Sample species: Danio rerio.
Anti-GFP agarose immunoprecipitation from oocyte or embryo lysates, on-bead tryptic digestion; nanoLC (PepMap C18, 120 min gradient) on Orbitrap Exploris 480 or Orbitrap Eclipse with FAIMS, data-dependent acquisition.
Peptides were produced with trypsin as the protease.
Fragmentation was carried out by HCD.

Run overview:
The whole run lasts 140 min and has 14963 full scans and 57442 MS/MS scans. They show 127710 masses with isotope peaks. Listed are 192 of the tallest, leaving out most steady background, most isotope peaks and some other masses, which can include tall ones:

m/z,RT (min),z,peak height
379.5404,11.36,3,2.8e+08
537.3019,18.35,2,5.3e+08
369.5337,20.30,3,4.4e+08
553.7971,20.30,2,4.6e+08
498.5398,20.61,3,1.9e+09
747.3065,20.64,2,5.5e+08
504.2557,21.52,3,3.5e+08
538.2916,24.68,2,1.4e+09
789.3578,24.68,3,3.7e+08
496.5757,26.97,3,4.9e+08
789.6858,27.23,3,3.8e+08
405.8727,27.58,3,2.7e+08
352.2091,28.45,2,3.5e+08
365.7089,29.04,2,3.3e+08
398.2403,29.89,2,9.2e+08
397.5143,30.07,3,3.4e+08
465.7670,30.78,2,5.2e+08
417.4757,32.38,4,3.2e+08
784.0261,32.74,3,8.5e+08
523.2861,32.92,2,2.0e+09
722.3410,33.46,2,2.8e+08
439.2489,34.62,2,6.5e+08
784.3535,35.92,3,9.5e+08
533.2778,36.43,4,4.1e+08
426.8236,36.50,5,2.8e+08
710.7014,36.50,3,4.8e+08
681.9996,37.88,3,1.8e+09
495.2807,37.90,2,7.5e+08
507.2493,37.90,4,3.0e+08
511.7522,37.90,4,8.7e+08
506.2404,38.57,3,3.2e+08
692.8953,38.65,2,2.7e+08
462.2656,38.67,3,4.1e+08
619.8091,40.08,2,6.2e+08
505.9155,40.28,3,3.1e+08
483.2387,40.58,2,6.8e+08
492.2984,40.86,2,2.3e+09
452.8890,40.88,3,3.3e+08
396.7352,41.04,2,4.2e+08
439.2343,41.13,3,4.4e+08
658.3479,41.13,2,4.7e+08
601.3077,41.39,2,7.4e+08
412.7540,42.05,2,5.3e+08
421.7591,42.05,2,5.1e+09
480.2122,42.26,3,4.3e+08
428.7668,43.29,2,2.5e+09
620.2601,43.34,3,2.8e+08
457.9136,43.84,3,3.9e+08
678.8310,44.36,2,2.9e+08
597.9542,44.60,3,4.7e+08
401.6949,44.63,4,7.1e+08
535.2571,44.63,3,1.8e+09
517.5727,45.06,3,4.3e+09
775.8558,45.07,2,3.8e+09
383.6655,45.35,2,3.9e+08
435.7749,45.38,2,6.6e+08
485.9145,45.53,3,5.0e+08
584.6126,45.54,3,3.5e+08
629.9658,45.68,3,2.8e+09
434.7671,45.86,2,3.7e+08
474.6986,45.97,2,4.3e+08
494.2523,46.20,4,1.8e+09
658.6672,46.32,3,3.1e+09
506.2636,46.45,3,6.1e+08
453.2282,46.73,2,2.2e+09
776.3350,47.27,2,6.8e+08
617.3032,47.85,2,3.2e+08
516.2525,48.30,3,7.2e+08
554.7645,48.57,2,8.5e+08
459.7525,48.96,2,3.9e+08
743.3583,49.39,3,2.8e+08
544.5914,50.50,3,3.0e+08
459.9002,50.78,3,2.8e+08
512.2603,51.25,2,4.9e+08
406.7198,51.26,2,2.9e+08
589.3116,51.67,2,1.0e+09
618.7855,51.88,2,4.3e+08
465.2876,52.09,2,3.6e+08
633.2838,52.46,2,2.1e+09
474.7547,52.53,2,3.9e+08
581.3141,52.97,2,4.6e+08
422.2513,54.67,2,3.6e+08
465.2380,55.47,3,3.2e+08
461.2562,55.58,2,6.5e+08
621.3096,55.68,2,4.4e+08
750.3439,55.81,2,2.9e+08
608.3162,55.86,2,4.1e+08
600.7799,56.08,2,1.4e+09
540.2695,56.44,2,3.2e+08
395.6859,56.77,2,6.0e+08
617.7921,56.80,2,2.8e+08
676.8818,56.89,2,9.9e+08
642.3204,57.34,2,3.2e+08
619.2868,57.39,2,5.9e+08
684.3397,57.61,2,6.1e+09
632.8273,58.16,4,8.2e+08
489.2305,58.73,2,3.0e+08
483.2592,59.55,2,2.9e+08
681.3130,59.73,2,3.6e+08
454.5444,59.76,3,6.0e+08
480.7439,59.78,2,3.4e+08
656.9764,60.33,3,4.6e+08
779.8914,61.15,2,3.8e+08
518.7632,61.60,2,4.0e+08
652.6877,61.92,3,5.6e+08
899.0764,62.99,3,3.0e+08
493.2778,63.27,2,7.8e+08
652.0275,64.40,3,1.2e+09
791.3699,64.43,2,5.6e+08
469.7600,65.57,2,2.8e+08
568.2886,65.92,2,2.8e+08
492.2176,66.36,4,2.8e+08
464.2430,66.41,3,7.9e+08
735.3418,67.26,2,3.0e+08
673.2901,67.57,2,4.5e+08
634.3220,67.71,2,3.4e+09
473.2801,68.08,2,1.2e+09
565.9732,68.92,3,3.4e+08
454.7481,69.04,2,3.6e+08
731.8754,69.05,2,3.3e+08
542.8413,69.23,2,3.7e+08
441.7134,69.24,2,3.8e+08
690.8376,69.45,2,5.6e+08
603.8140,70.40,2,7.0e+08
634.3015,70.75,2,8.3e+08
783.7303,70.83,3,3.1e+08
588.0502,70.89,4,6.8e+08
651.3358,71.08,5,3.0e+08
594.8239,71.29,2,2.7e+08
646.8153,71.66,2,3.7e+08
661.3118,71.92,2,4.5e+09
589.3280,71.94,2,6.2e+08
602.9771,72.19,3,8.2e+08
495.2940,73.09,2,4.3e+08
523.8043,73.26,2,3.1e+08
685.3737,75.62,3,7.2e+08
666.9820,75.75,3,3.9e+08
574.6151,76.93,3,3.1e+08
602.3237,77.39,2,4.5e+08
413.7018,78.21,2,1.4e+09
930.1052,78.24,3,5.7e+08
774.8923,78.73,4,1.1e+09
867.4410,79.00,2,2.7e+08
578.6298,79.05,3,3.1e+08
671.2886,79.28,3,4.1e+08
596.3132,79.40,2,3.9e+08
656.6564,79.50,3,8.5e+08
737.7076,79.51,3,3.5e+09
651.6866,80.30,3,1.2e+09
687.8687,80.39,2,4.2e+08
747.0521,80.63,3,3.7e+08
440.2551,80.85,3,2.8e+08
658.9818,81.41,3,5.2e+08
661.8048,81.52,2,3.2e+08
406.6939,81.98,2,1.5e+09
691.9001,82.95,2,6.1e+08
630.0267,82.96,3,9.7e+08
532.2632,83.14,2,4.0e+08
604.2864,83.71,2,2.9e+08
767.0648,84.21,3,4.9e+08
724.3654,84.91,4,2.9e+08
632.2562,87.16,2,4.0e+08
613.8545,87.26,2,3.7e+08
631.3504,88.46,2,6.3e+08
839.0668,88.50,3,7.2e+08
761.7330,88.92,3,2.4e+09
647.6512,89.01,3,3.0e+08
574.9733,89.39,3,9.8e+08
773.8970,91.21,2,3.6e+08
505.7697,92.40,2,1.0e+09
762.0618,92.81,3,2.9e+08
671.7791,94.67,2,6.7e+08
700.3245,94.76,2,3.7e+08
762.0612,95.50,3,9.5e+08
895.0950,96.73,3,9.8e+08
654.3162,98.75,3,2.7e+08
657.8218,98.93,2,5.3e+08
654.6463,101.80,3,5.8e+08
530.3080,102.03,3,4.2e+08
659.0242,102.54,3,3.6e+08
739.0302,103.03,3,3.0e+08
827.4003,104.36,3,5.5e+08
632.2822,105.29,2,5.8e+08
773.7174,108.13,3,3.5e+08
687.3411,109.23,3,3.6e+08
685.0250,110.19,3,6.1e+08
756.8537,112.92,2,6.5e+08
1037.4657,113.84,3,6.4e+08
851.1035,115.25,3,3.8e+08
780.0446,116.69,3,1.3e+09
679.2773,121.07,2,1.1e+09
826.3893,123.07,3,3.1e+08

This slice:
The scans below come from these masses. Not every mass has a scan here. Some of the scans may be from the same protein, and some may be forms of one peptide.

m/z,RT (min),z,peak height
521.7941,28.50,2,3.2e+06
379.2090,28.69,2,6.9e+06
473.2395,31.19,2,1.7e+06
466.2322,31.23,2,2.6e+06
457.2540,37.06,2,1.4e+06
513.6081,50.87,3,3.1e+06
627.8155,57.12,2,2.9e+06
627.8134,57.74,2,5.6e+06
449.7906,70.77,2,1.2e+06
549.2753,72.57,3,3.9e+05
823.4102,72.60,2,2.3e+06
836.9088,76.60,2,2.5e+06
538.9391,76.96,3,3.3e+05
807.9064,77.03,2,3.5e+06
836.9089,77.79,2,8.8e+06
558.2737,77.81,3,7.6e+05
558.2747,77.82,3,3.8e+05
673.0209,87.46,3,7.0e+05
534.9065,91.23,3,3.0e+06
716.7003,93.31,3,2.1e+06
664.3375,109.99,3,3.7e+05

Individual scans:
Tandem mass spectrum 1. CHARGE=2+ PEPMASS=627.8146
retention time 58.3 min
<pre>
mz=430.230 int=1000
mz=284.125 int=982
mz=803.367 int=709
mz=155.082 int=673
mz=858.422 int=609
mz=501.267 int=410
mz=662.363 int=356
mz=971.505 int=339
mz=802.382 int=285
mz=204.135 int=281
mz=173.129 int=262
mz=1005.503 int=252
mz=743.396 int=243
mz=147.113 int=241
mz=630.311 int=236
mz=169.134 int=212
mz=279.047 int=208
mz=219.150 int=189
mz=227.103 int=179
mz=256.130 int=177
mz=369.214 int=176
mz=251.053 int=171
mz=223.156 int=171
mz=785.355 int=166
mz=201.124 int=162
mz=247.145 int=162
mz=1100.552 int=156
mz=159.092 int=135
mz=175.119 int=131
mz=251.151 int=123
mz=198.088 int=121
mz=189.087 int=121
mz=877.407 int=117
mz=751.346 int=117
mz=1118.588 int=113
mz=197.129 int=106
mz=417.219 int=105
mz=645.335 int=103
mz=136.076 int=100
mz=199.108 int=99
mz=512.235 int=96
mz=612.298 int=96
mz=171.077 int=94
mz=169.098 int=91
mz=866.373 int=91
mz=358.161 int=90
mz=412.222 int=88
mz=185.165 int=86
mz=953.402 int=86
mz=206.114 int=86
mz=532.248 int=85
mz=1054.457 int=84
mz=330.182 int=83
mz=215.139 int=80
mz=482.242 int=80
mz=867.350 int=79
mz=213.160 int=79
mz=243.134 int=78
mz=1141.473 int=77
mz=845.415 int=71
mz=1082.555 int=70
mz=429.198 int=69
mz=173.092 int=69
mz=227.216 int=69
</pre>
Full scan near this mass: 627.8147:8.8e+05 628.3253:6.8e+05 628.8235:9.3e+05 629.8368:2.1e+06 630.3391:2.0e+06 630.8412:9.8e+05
What each peak is:
147.113,y1 +K
204.135,y2 +G
430.230,y4 +PE
501.267,y5 +A
630.311,y6 +E
743.396,y7 +I
858.422,y8 +D
971.505,y9 +I
1100.552,y10 +E
155.082,b2 +GP
284.125,b3 +E
512.235,b5 +ID
412.222,y4-H2O
612.298,y6-H2O
256.130,a3
169.098,internal-AP
199.108,internal-PE-CO
215.139,internal-EI-CO
227.103,internal-PE
243.134,internal-EI
358.161,internal-EID
429.198,internal-DIEA
Putative IDs: {"GPEIDIEAPEGK": 0.99}
Source protein: AHNAK nucleoprotein (ahnak, F1QZ50)

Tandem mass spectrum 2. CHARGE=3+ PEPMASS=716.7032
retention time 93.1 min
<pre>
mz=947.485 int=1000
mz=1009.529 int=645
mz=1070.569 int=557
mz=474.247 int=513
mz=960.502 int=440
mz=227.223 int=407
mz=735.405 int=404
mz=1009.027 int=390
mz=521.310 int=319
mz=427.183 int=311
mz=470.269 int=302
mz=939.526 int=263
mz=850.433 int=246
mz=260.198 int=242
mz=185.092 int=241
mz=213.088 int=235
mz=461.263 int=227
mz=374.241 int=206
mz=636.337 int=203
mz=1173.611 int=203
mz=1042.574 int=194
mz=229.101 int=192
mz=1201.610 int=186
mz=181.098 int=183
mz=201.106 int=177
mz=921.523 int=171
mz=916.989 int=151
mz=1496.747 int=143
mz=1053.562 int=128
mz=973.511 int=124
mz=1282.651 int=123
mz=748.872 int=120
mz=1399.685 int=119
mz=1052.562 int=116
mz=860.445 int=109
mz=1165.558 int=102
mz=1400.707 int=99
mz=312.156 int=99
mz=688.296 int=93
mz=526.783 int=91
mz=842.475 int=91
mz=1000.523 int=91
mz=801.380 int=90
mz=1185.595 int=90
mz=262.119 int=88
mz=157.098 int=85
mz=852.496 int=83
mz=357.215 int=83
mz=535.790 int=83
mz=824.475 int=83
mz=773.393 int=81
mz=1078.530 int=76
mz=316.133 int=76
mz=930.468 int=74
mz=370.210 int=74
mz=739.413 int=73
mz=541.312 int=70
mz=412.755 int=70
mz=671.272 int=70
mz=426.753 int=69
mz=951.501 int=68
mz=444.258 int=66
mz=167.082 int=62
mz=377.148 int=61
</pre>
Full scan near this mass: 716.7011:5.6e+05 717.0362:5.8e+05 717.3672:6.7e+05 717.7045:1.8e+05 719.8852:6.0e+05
What each peak is:
260.198,y2 +LK
374.241,y3 +N
521.310,y4 +F
636.337,y5 +D
735.405,y6 +V
850.433,y7 +D
947.485,y8 +P
474.247,y8++
1078.530,y9 +M
1165.558,y10 +S
860.445,y15++
916.989,y16++ +L
960.502,y17++ +S
1009.027,y18++ +P
229.101,b2 +MP
316.133,b3 +S
1070.569,b10
535.790,b10++
1201.610,b11 +M
357.215,y3-NH3
930.468,y8-NH3
951.501,y17-H2O++
1000.523,y18-NH3++
1052.562,b10-H2O
526.783,b10-H2O++
201.106,a2
1042.574,a10
1173.611,a11
157.098,internal-PS-CO
167.082,internal-PS-H2O
185.092,internal-PS
213.088,internal-PD
262.119,internal-FN
312.156,internal-PDV
377.148,internal-DFN
427.183,internal-PDVD
444.258,internal-SLSR
541.312,internal-PSLSR
688.296,internal-PDVDFN
1009.529,y18++ isotope
1053.562,b10-H2O isotope
Putative IDs: {"MPSLSRPTISMPDVDFNLK": 0.99}
Source protein: AHNAK nucleoprotein (ahnak, F1QZ50)

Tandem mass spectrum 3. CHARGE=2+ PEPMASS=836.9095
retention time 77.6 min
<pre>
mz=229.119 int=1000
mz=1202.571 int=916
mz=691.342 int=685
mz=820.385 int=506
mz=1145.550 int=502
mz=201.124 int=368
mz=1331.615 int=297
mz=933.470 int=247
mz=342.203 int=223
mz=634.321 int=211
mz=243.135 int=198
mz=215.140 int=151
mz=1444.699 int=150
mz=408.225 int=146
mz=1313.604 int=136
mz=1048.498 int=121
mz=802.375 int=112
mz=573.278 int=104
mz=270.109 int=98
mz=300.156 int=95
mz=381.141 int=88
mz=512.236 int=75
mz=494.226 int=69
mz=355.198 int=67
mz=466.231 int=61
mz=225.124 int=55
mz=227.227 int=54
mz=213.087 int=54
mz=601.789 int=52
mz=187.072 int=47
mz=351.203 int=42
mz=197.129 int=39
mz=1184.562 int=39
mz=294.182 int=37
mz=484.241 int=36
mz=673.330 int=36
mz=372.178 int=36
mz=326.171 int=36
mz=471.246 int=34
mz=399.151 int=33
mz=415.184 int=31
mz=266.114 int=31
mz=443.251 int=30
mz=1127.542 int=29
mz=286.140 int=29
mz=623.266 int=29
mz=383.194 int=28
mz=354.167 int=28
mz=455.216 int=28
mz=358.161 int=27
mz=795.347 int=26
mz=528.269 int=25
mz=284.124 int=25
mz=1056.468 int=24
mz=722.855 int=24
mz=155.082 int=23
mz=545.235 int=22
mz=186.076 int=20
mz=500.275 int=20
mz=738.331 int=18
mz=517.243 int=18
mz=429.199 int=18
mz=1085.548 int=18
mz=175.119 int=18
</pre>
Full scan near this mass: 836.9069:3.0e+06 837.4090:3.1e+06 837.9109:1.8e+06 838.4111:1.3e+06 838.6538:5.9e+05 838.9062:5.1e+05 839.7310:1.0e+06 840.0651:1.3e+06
What each peak is:
294.182,y2 +FK
351.203,y3 +G
408.225,y4 +G
634.321,y6 +PE
691.342,y7 +G
820.385,y8 +E
933.470,y9 +I
1048.498,y10 +D
1145.550,y11 +P
573.278,y11++
1202.571,y12 +G
601.789,y12++
1331.615,y13 +E
1444.699,y14 +L
722.855,y14++
229.119,b2 +VE
342.203,b3 +L
471.246,b4 +E
528.269,b5 +G
673.330,y7-H2O
802.375,y8-H2O
1127.542,y11-H2O
1184.562,y12-H2O
1313.604,y13-H2O
201.124,a2
443.251,a4
500.275,a5
155.082,internal-GP
187.072,internal-EG
213.087,internal-PD
215.140,internal-EL-CO
225.124,internal-EL-H2O
243.135,internal-EL
266.114,internal-EGP-H2O
270.109,internal-GPD
284.124,internal-EGP
300.156,internal-LEG
326.171,internal-PDI
354.167,internal-ELE-H2O
358.161,internal-DIE
372.178,internal-ELE
383.194,internal-GPDI
399.151,internal-EGPD
415.184,internal-DIEG
429.199,internal-ELEG
455.216,internal-PDIE
512.236,internal-PDIEG
Putative IDs: {"VELEGPDIEGPEGGFK": 0.99}
Source protein: AHNAK nucleoprotein (ahnak, F1QZ50)

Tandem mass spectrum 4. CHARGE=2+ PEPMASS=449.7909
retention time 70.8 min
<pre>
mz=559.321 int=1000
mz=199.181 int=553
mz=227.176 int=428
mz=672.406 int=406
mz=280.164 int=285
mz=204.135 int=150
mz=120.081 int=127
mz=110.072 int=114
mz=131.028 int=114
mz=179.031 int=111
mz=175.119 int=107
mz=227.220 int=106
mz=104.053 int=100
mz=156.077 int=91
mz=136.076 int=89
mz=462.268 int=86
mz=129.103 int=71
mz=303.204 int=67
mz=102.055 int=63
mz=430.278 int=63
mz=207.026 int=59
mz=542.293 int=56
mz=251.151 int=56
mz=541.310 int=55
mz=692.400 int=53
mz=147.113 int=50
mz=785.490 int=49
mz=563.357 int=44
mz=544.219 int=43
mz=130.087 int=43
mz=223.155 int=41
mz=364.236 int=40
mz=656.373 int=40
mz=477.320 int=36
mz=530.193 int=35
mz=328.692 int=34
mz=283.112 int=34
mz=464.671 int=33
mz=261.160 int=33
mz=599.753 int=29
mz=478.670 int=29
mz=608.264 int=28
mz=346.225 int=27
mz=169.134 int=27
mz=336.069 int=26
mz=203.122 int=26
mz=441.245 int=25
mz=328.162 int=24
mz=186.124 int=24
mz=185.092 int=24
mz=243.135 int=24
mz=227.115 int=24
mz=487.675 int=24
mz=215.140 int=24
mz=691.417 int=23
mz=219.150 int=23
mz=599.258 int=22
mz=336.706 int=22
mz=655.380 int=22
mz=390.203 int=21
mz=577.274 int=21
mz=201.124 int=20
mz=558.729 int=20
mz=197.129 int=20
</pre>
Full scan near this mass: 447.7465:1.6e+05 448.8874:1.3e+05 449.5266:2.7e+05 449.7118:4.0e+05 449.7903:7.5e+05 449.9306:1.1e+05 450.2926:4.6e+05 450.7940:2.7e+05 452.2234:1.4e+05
What each peak is:
175.119,y1 +R
462.268,y4 +SLS
559.321,y5 +P
280.164,y5++
672.406,y6 +I
336.706,y6++
785.490,y7 +I
227.176,b2 +LI
541.310,y5-H2O
542.293,y5-NH3
655.380,y6-NH3
199.181,a2
185.092,internal-PS
201.124,internal-SL
Putative IDs: {"LIIPSLSR": 0.99}
Source protein: AHNAK nucleoprotein (ahnak, F1QZ50)

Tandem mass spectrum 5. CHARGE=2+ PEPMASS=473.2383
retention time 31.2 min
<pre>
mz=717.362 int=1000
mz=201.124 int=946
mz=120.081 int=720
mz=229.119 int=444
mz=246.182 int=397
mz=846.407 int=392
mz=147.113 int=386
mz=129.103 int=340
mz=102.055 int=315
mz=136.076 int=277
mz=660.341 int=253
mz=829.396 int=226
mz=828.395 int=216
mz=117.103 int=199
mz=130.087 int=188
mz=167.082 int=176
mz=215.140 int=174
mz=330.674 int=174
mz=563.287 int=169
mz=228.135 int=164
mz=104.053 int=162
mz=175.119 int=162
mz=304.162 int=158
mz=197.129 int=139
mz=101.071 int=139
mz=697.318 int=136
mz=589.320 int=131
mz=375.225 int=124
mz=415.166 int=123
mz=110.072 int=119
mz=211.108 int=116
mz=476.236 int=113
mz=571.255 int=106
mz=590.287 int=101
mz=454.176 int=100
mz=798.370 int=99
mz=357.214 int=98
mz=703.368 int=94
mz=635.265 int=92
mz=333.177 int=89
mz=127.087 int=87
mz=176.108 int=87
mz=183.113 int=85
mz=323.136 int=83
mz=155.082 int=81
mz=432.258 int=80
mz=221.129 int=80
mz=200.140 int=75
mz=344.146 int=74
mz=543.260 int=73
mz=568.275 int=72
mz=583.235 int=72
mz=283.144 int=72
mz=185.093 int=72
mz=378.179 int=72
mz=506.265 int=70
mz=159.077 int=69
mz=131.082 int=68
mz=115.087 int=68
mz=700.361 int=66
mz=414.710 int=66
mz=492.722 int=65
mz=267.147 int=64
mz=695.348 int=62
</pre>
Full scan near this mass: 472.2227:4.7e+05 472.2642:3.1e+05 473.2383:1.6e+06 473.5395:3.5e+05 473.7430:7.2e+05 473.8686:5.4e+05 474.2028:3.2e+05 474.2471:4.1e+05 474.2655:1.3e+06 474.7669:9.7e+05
What each peak is:
147.113,y1 +K
246.182,y2 +V
375.225,y3 +E
506.265,y4 +M
563.287,y5 +G
660.341,y6 +P
330.674,y6++
717.362,y7 +G
846.407,y8 +E
229.119,b2 +VE
571.255,b6
129.103,y1-H2O
130.087,y1-NH3
357.214,y3-H2O
828.395,y8-H2O
211.108,b2-H2O
201.124,a2
543.260,a6
127.087,internal-GP-CO
155.082,internal-GP
415.166,internal-PGME
102.055,imm. E
104.053,imm. M
829.396,y8-H2O isotope
Putative IDs: {"VEGPGMEVK": 0.99}
Source protein: AHNAK nucleoprotein (ahnak, F1QZ50)

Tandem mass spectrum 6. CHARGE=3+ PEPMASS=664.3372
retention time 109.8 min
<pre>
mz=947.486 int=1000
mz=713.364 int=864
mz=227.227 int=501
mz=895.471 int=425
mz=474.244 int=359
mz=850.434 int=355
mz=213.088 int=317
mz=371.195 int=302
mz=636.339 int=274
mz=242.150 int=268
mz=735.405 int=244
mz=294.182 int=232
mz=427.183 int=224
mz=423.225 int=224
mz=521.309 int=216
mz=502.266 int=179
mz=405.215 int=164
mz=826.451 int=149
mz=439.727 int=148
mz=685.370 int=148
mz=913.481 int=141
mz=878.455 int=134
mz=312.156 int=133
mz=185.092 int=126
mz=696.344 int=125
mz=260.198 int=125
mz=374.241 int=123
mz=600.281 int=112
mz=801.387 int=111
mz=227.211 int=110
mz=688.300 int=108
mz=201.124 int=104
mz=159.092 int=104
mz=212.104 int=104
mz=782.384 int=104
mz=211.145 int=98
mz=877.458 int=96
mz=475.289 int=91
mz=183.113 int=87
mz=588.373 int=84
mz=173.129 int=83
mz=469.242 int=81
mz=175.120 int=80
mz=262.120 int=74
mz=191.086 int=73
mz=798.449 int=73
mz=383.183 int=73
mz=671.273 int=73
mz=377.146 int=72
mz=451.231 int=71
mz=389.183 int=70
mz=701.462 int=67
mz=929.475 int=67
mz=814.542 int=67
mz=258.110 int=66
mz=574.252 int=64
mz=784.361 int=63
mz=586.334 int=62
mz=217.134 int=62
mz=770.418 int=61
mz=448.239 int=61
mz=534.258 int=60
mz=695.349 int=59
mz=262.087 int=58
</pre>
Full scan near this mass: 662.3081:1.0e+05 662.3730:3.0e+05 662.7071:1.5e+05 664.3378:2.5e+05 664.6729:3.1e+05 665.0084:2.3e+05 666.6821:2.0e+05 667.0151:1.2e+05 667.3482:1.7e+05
What each peak is:
260.198,y2 +LK
374.241,y3 +N
521.309,y4 +F
636.339,y5 +D
735.405,y6 +V
850.434,y7 +D
947.486,y8 +P
474.244,y8++
211.145,b2 +IP
502.266,b5 +FSG
713.364,b7 +PN
826.451,b8 +I
913.481,b9 +S
929.475,y8-H2O
695.349,b7-H2O
696.344,b7-NH3
895.471,b9-H2O
685.370,a7
798.449,a8
173.129,internal-IS-CO
183.113,internal-IS-H2O
185.092,internal-PD-CO
201.124,internal-IS
212.104,internal-PN
213.088,internal-PD
262.120,internal-FN
312.156,internal-PDV
377.146,internal-DFN
389.183,internal-PFSG
427.183,internal-PDVD
574.252,internal-PDVDF
600.281,internal-PFSGPN
688.300,internal-PDVDFN
Putative IDs: {"IPFSGPNISMPDVDFNLK": 0.99}
Source protein: AHNAK nucleoprotein (ahnak, F1QZ50)

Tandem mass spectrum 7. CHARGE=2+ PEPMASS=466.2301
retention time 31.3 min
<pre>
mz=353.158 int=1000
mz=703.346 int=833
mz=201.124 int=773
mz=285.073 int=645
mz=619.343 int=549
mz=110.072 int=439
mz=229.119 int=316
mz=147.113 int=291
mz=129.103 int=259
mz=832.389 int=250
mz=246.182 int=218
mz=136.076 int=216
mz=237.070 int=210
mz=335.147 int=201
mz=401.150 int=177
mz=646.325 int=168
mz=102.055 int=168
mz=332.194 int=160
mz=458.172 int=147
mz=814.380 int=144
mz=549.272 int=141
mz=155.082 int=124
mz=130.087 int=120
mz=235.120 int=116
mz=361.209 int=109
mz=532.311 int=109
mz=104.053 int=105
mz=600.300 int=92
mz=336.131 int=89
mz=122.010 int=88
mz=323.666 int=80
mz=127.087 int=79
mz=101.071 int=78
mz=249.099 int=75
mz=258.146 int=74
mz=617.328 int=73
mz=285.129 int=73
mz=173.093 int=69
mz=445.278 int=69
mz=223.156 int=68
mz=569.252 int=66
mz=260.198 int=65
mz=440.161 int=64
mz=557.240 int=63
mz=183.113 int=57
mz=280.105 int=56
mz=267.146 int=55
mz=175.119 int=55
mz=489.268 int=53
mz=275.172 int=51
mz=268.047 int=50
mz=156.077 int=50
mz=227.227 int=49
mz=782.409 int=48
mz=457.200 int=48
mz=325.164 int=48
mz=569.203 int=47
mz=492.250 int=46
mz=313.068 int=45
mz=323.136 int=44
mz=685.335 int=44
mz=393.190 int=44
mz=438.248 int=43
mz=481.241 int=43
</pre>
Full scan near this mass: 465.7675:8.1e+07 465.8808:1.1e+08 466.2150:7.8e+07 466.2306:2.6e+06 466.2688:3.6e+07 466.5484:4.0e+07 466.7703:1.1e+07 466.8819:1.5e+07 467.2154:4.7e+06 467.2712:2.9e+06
What each peak is:
147.113,y1 +K
246.182,y2 +V
361.209,y3 +D
492.250,y4 +M
549.272,y5 +G
646.325,y6 +P
323.666,y6++
703.346,y7 +G
832.389,y8 +E
229.119,b2 +VE
129.103,y1-H2O
130.087,y1-NH3
685.335,y7-H2O
814.380,y8-H2O
201.124,a2
258.146,a3
401.150,internal-PGMD
102.055,imm. E
104.053,imm. M
Putative IDs: {"VEGPGMDVK": 0.90}
Source protein: AHNAK nucleoprotein (ahnak, F1QZ50)

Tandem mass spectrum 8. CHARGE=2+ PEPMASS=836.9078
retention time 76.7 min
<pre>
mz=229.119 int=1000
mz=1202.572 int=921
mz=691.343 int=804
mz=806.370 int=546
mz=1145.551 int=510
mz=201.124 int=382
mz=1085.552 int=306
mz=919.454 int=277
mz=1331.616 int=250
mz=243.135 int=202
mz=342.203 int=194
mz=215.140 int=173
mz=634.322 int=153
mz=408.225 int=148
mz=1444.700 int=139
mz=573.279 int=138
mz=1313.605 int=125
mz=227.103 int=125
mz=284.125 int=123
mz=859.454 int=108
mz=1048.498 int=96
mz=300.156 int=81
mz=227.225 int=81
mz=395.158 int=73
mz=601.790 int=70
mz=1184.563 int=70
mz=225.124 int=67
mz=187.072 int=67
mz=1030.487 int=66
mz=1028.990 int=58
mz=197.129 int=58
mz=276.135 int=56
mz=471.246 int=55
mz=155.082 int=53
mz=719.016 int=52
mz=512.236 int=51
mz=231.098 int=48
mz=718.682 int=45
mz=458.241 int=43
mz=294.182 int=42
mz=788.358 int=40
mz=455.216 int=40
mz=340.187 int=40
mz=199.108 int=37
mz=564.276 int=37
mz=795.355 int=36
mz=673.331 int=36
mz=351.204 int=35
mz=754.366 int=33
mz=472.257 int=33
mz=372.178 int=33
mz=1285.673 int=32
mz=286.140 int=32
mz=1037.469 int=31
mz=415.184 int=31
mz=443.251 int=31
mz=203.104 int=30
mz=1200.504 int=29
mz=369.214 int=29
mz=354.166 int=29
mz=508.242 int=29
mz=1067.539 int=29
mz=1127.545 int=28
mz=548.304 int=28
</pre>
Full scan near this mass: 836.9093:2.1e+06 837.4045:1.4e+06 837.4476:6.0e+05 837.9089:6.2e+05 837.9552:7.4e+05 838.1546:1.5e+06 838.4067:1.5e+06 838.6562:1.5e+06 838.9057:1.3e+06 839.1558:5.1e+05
What each peak is:
294.182,y2 +FK
351.204,y3 +G
408.225,y4 +G
634.322,y6 +PE
691.343,y7 +G
806.370,y8 +D
919.454,y9 +I
1048.498,y10 +E
1145.551,y11 +P
573.279,y11++
1202.572,y12 +G
601.790,y12++
1331.616,y13 +E
1444.700,y14 +L
229.119,b2 +VE
342.203,b3 +L
471.246,b4 +E
754.366,b7 +GPE
673.331,y7-H2O
788.358,y8-H2O
1030.487,y10-H2O
1127.545,y11-H2O
564.276,y11-H2O++
1184.563,y12-H2O
1313.605,y13-H2O
201.124,a2
443.251,a4
155.082,internal-GP
187.072,internal-EG
199.108,internal-PE-CO
215.140,internal-EL-CO
225.124,internal-EL-H2O
227.103,internal-PE
243.135,internal-EL
284.125,internal-EGP
286.140,internal-IDG
300.156,internal-LEG
340.187,internal-PEI
354.166,internal-ELE-H2O
372.178,internal-ELE
415.184,internal-EIDG
455.216,internal-PEID
512.236,internal-PEIDG
Putative IDs: {"VELEGPEIDGPEGGFK": 0.99}
Source protein: AHNAK nucleoprotein (ahnak, F1QZ50)

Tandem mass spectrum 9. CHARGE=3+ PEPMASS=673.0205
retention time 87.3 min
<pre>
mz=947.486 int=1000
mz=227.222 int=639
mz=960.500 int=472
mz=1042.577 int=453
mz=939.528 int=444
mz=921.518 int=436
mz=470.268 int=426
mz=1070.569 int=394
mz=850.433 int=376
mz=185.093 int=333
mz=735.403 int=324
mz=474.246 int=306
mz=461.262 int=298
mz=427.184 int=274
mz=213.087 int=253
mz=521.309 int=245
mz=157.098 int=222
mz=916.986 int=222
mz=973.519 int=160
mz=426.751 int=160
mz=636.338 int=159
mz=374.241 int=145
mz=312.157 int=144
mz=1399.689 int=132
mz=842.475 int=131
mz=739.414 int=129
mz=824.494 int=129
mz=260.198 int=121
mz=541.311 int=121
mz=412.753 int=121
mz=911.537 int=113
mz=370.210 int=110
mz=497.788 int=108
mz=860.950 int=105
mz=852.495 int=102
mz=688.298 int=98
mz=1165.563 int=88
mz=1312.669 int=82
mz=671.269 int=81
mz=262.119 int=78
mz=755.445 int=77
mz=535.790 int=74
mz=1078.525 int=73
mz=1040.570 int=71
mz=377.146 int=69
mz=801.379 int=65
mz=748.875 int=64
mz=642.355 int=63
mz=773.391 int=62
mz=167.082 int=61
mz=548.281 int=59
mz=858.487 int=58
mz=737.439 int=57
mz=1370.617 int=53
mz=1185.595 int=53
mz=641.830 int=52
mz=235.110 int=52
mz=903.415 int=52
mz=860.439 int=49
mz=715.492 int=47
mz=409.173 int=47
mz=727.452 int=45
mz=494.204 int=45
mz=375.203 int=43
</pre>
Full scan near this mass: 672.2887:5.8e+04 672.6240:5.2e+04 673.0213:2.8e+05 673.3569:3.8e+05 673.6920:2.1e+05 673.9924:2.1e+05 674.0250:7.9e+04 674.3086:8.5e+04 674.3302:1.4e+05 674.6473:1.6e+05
Compared with scan 2, this peptide measures about 131.05 Da lighter. Shared peaks include that scan's y7, y8, y8++, y9, y10, y15++, y16++ and y17++. Moved by the same mass, divided by the ion's charge: scan 2's b10 to 939.528 (b9 here), b10++ to 470.268 (b9++ here), b11 to 1070.569 (b10 here).
What each peak is:
260.198,y2 +LK
374.241,y3 +N
521.309,y4 +F
636.338,y5 +D
735.403,y6 +V
850.433,y7 +D
947.486,y8 +P
474.246,y8++
1078.525,y9 +M
1165.563,y10 +S
860.439,y15++
916.986,y16++ +L
960.500,y17++ +S
185.093,b2 +PS
541.311,b5 +LSR
739.414,b7 +PT
370.210,b7++
852.495,b8 +I
426.751,b8++
939.528,b9 +S
470.268,b9++
1070.569,b10 +M
535.790,b10++
641.830,b12++ +PD
748.875,b14++ +VD
167.082,b2-H2O
921.518,b9-H2O
461.262,b9-H2O++
157.098,a2
911.537,a9
1042.577,a10
213.087,internal-PD
262.119,internal-FN
312.157,internal-PDV
375.203,internal-FNL
377.146,internal-DFN
427.184,internal-PDVD
688.298,internal-PDVDFN
Putative IDs: {"PSLSRPTISMPDVDFNLK": 0.99}
Source protein: AHNAK nucleoprotein (ahnak, F1QZ50)

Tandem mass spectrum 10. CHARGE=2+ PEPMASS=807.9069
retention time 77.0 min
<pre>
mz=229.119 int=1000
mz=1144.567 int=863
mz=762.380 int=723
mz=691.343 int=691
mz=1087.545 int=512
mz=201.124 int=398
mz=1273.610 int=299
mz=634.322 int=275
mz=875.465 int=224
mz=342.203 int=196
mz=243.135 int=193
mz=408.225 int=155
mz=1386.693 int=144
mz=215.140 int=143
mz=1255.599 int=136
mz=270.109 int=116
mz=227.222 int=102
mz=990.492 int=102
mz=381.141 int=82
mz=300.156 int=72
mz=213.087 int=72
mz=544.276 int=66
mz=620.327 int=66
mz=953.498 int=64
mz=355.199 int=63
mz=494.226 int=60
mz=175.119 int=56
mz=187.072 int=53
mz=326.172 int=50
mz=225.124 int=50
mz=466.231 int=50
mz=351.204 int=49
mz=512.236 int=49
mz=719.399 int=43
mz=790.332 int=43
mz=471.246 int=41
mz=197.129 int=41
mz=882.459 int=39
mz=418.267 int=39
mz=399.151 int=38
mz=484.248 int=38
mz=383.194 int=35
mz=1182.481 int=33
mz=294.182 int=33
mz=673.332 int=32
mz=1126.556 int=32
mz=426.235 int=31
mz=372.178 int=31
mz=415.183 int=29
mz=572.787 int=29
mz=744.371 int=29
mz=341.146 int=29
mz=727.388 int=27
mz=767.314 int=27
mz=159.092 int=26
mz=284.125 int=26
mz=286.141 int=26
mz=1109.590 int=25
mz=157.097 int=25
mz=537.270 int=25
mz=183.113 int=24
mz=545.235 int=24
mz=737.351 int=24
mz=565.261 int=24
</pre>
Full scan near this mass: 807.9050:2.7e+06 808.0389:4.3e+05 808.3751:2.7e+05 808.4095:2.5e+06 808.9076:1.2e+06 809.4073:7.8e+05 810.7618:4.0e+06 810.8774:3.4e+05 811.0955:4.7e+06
What each peak is:
294.182,y2 +FK
351.204,y3 +G
408.225,y4 +G
537.270,y5 +E
634.322,y6 +P
691.343,y7 +G
762.380,y8 +A
875.465,y9 +I
990.492,y10 +D
1087.545,y11 +P
544.276,y11++
1144.567,y12 +G
572.787,y12++
1273.610,y13 +E
1386.693,y14 +L
229.119,b2 +VE
342.203,b3 +L
471.246,b4 +E
673.332,y7-H2O
744.371,y8-H2O
1126.556,y12-H2O
1255.599,y13-H2O
201.124,a2
187.072,internal-EG
213.087,internal-PD
215.140,internal-EL-CO
225.124,internal-EL-H2O
243.135,internal-EL
270.109,internal-GPD
284.125,internal-EGP
300.156,internal-LEG
326.172,internal-PDI
341.146,internal-GPEG
372.178,internal-ELE
383.194,internal-GPDI
399.151,internal-EGPD
Putative IDs: {"VELEGPDIAGPEGGFK": 0.99}
Source protein: AHNAK nucleoprotein (ahnak, F1QZ50)

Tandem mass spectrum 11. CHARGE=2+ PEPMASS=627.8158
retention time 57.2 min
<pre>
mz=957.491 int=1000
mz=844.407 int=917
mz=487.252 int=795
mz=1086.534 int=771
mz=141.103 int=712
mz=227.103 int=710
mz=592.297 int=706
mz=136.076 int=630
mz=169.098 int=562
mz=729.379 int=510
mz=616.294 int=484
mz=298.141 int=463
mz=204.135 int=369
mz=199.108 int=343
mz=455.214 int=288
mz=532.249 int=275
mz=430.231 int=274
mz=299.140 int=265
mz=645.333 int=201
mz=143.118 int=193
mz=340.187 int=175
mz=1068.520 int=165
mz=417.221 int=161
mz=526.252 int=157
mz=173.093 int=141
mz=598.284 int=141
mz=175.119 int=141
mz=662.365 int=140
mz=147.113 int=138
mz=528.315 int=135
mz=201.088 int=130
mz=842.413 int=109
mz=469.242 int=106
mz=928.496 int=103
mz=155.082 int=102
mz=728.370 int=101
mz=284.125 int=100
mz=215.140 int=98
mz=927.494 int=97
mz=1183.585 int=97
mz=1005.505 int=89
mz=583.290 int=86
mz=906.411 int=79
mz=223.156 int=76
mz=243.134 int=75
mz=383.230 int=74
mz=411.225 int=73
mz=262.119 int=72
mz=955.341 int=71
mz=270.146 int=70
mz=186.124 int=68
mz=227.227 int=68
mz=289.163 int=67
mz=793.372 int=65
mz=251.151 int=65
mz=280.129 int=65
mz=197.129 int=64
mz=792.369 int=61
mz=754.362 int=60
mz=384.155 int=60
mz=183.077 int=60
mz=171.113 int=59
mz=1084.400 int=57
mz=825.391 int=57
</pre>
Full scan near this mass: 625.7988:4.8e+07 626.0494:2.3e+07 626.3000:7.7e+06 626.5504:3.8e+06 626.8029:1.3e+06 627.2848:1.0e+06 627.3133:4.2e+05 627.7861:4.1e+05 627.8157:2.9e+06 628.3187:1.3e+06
What each peak is:
147.113,y1 +K
204.135,y2 +G
430.231,y4 +PE
487.252,y5 +G
616.294,y6 +E
729.379,y7 +I
844.407,y8 +D
957.491,y9 +L
1086.534,y10 +E
1183.585,y11 +P
592.297,y11++
169.098,b2 +AP
298.141,b3 +E
411.225,b4 +L
526.252,b5 +D
186.124,y2-H2O
469.242,y5-H2O
598.284,y6-H2O
1068.520,y10-H2O
583.290,y11-H2O++
280.129,b3-H2O
141.103,a2
270.146,a3
383.230,a4
155.082,internal-GP
199.108,internal-PE-CO
215.140,internal-EL-CO
227.103,internal-PE
243.134,internal-EL
284.125,internal-EGP
340.187,internal-PEL
455.214,internal-PELD
Putative IDs: {"APELDIEGPEGK": 0.99}
Source protein: AHNAK nucleoprotein (ahnak, F1QZ50)

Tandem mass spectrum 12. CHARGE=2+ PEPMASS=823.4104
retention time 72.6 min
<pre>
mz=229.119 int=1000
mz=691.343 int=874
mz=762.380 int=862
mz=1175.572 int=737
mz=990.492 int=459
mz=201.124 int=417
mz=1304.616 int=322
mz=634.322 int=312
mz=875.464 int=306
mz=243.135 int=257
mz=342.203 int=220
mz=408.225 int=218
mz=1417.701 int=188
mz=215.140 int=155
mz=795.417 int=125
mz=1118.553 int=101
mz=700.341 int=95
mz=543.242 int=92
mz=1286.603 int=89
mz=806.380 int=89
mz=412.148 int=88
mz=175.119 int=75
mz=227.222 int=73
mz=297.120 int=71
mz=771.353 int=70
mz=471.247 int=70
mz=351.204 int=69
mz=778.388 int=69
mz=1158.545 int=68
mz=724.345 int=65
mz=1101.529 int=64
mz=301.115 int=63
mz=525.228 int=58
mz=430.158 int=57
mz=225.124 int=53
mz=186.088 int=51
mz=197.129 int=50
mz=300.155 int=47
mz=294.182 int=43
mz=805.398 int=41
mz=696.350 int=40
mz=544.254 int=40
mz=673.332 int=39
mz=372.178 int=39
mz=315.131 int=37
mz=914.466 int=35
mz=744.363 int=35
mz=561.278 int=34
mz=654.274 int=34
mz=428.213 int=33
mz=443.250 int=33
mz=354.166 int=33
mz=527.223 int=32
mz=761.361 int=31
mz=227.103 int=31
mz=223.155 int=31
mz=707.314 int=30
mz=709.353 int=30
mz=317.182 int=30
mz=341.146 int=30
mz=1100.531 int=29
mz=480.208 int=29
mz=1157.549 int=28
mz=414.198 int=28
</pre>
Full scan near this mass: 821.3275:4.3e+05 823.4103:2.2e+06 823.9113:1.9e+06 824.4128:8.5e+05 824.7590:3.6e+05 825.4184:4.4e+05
What each peak is:
294.182,y2 +FK
351.204,y3 +G
408.225,y4 +G
634.322,y6 +PE
691.343,y7 +G
762.380,y8 +A
875.464,y9 +I
990.492,y10 +D
1118.553,y11 +Q
1175.572,y12 +G
1304.616,y13 +E
1417.701,y14 +L
709.353,y14++
229.119,b2 +VE
342.203,b3 +L
471.247,b4 +E
771.353,b7 +GQD
673.332,y7-H2O
744.363,y8-H2O
1100.531,y11-H2O
1101.529,y11-NH3
1158.545,y12-NH3
1286.603,y13-H2O
201.124,a2
443.250,a4
186.088,internal-GQ
215.140,internal-EL-CO
225.124,internal-EL-H2O
227.103,internal-PE
243.135,internal-EL
297.120,internal-EGQ-H2O
300.155,internal-LEG
301.115,internal-GQD
315.131,internal-EGQ
341.146,internal-GPEG
354.166,internal-ELE-H2O
372.178,internal-ELE
414.198,internal-GQDI
428.213,internal-LEGQ
430.158,internal-EGQD
Putative IDs: {"VELEGQDIAGPEGGFK": 0.99}
Source protein: AHNAK nucleoprotein (ahnak, F1QZ50)

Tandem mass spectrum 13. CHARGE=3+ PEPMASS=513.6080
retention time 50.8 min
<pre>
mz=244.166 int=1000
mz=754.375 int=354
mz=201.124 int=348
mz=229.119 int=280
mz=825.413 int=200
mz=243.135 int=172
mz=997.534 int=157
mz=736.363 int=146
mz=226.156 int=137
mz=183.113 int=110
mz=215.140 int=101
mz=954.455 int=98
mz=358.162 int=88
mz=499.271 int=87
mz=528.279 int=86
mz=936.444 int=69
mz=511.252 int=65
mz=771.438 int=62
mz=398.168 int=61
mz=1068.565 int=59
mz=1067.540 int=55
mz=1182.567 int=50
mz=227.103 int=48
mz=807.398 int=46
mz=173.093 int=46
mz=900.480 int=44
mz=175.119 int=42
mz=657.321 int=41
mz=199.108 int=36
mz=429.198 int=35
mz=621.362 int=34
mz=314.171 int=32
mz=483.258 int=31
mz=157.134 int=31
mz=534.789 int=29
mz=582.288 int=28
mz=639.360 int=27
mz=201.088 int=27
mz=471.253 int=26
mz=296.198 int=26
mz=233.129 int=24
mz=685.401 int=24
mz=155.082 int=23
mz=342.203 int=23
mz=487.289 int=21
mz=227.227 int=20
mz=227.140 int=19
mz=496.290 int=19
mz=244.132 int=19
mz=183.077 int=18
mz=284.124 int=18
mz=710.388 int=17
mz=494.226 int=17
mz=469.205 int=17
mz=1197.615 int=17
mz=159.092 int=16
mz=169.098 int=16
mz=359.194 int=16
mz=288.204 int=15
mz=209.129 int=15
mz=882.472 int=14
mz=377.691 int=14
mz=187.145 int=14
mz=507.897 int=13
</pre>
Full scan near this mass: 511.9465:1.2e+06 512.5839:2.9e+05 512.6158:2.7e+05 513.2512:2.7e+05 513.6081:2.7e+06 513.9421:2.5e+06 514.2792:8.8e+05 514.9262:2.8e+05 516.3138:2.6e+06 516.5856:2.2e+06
What each peak is:
244.166,y2 +PK
359.194,y3 +D
487.289,y4 +K
771.438,y7 +GNI
900.480,y8 +E
997.534,y9 +P
499.271,y9++
1068.565,y10 +A
534.789,y10++
1197.615,y11 +E
229.119,b2 +LD
342.203,b3 +I
226.156,y2-H2O
227.140,y2-NH3
882.472,y8-H2O
807.398,b8-H2O
201.124,a2
169.098,internal-AP
173.093,internal-EA-CO
183.077,internal-EA-H2O
199.108,internal-PE-CO
201.088,internal-EA
215.140,internal-IE-CO
227.103,internal-PE
243.135,internal-IE
244.132,internal-KD
284.124,internal-PEG
314.171,internal-IEA
358.162,internal-DIE
398.168,internal-PEGN
429.198,internal-DIEA
511.252,internal-PEGNI
Putative IDs: {"LDIEAPEGNIKDPK": 0.99}
Source protein: AHNAK nucleoprotein (ahnak, F1QZ50)

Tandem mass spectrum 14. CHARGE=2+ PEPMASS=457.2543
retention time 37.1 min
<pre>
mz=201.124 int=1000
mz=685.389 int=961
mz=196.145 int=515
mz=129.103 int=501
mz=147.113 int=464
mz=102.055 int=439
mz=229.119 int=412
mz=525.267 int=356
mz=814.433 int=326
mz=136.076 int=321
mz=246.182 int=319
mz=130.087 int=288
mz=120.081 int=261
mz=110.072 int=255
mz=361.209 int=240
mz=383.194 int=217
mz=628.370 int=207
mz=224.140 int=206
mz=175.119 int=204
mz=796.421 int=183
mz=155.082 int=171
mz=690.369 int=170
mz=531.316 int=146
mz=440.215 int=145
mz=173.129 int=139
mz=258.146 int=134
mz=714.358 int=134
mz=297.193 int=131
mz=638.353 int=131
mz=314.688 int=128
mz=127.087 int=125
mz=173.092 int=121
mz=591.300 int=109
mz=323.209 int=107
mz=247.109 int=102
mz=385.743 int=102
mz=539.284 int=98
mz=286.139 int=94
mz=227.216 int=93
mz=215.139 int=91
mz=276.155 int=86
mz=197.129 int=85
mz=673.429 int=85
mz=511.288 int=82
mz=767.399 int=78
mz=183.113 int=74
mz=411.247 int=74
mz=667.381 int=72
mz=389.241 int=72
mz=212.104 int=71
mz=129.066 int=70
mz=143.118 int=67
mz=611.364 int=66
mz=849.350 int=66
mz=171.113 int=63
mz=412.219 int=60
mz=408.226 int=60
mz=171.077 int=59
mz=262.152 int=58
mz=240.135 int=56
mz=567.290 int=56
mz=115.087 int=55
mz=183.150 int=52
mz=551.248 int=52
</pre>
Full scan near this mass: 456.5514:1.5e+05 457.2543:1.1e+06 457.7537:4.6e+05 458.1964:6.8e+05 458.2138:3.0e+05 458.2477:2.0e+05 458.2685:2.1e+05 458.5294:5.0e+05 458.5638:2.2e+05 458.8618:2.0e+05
What each peak is:
147.113,y1 +K
246.182,y2 +V
361.209,y3 +D
531.316,y5 +GI
628.370,y6 +P
314.688,y6++
685.389,y7 +G
814.433,y8 +E
229.119,b2 +VE
286.139,b3 +G
383.194,b4 +P
440.215,b5 +G
767.399,b8 +IDV
129.103,y1-H2O
130.087,y1-NH3
667.381,y7-H2O
796.421,y8-H2O
201.124,a2
258.146,a3
412.219,a5
127.087,internal-GP-CO
143.118,internal-GI-CO
155.082,internal-GP
171.113,internal-GI
212.104,internal-GPG
102.055,imm. E
Putative IDs: {"VEGPGIDVK": 0.50, "VEGPGLDVK": 0.50}
Leucine and isoleucine cannot be told apart here.
Source protein: AHNAK nucleoprotein (ahnak, F1QZ50)

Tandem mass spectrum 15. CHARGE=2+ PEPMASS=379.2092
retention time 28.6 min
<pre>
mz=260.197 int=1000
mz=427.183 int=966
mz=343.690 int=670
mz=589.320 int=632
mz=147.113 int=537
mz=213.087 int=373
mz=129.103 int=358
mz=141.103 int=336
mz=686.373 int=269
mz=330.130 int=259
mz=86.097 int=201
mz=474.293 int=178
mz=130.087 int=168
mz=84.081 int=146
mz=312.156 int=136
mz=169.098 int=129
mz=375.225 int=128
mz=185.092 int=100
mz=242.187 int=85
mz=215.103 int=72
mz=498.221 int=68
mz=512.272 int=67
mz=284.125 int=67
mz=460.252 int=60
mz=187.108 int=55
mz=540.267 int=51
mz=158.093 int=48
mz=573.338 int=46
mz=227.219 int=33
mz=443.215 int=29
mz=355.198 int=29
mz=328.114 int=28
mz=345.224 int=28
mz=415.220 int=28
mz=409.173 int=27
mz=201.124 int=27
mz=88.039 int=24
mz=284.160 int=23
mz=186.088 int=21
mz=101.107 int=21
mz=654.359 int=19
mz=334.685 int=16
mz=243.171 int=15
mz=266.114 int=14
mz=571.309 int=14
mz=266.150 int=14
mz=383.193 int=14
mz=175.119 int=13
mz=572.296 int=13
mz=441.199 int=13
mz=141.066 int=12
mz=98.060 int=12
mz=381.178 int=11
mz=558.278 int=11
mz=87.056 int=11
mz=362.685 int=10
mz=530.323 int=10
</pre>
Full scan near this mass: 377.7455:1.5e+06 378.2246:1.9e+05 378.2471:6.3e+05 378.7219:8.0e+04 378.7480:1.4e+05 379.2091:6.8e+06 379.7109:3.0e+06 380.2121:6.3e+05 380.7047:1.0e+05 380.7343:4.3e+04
What each peak is:
147.113,y1 +K
260.197,y2 +I
375.225,y3 +D
474.293,y4 +V
589.320,y5 +D
686.373,y6 +P
343.690,y6++
169.098,b2 +AP
284.125,b3 +D
383.193,b4 +V
498.221,b5 +D
129.103,y1-H2O
130.087,y1-NH3
242.187,y2-H2O
243.171,y2-NH3
571.309,y5-H2O
572.296,y5-NH3
334.685,y6-H2O++
266.114,b3-H2O
141.103,a2
355.198,a4
185.092,internal-PD-CO
187.108,internal-DV-CO
213.087,internal-PD
215.103,internal-DV
312.156,internal-PDV
330.130,internal-DVD
427.183,internal-PDVD
443.215,internal-DVDI
540.267,internal-PDVDI
84.081,imm. K-NH3
86.097,imm. L/I
88.039,imm. D
101.107,imm. K
Putative IDs: {"APDVDIK": 0.99}
Source protein: AHNAK nucleoprotein (ahnak, F1QZ50)

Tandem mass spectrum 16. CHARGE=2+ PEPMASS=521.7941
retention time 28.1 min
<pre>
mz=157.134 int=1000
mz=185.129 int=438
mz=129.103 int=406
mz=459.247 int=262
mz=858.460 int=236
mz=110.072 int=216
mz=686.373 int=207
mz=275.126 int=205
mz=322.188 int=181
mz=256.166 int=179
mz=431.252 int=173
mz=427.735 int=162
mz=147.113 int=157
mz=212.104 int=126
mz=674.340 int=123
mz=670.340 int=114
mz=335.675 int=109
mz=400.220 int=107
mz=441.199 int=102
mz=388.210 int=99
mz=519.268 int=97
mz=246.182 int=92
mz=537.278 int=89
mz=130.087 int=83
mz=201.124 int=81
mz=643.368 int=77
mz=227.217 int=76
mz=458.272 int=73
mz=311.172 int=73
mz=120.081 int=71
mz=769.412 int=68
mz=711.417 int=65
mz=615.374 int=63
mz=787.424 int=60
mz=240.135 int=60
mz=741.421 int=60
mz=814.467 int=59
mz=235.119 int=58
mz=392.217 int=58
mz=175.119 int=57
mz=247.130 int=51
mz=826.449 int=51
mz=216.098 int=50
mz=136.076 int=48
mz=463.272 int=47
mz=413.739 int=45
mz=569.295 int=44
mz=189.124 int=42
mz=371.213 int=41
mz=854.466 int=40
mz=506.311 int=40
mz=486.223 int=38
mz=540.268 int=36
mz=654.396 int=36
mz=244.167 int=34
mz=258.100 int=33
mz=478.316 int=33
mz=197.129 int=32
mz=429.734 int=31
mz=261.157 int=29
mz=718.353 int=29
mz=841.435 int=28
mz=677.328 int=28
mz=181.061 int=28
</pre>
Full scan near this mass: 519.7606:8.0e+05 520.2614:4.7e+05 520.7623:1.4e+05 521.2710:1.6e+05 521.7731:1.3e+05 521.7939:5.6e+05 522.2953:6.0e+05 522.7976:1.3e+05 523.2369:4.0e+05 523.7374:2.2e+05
What each peak is:
147.113,y1 +K
246.182,y2 +V
686.373,y6
814.467,y7 +K
569.295,b5
129.103,y1-H2O
130.087,y1-NH3
201.124,a2
Putative IDs: {"VEKPDIDVK": 0.90}
Source protein: AHNAK nucleoprotein (ahnak, F1QZ50)

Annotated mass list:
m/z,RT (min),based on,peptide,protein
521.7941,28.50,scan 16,VEKPDIDVK,ahnak
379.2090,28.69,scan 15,APDVDIK,ahnak
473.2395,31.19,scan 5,VEGPGMEVK,ahnak
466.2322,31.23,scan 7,VEGPGMDVK,ahnak
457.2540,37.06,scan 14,VEGPGIDVK (I or L uncertain),ahnak
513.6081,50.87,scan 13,LDIEAPEGNIKDPK,ahnak
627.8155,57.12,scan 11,APELDIEGPEGK,ahnak
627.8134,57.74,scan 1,GPEIDIEAPEGK,ahnak
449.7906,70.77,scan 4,LIIPSLSR,ahnak
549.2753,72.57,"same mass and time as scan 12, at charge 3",VELEGQDIAGPEGGFK,ahnak
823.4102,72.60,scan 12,VELEGQDIAGPEGGFK,ahnak
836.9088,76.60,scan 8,VELEGPEIDGPEGGFK,ahnak
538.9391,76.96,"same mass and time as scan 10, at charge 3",VELEGPDIAGPEGGFK,ahnak
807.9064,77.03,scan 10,VELEGPDIAGPEGGFK,ahnak
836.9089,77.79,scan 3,VELEGPDIEGPEGGFK,ahnak
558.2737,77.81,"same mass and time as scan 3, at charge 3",VELEGPDIEGPEGGFK,ahnak
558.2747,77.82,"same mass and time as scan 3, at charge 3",VELEGPDIEGPEGGFK,ahnak
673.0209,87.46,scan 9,PSLSRPTISMPDVDFNLK,ahnak
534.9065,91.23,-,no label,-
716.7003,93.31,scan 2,MPSLSRPTISMPDVDFNLK,ahnak
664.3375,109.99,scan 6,IPFSGPNISMPDVDFNLK,ahnak

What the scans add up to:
- Scans 1, 2, 3, 4, 5, 6, 7, 8, 9, 10, 11, 12, 13, 14, 15 and 16: 16 peptides of AHNAK nucleoprotein (ahnak, F1QZ50). These scans cover residues 1233-1248, 1264-1272, 1282-1300, 1424-1441, 1494-1502, 1522-1535, 1538-1556, 1580-1595, 1636-1647, 1843-1851, 1885-1892, 2045-2060, 2192-2200 and 2278-2293 of its 6417 residues.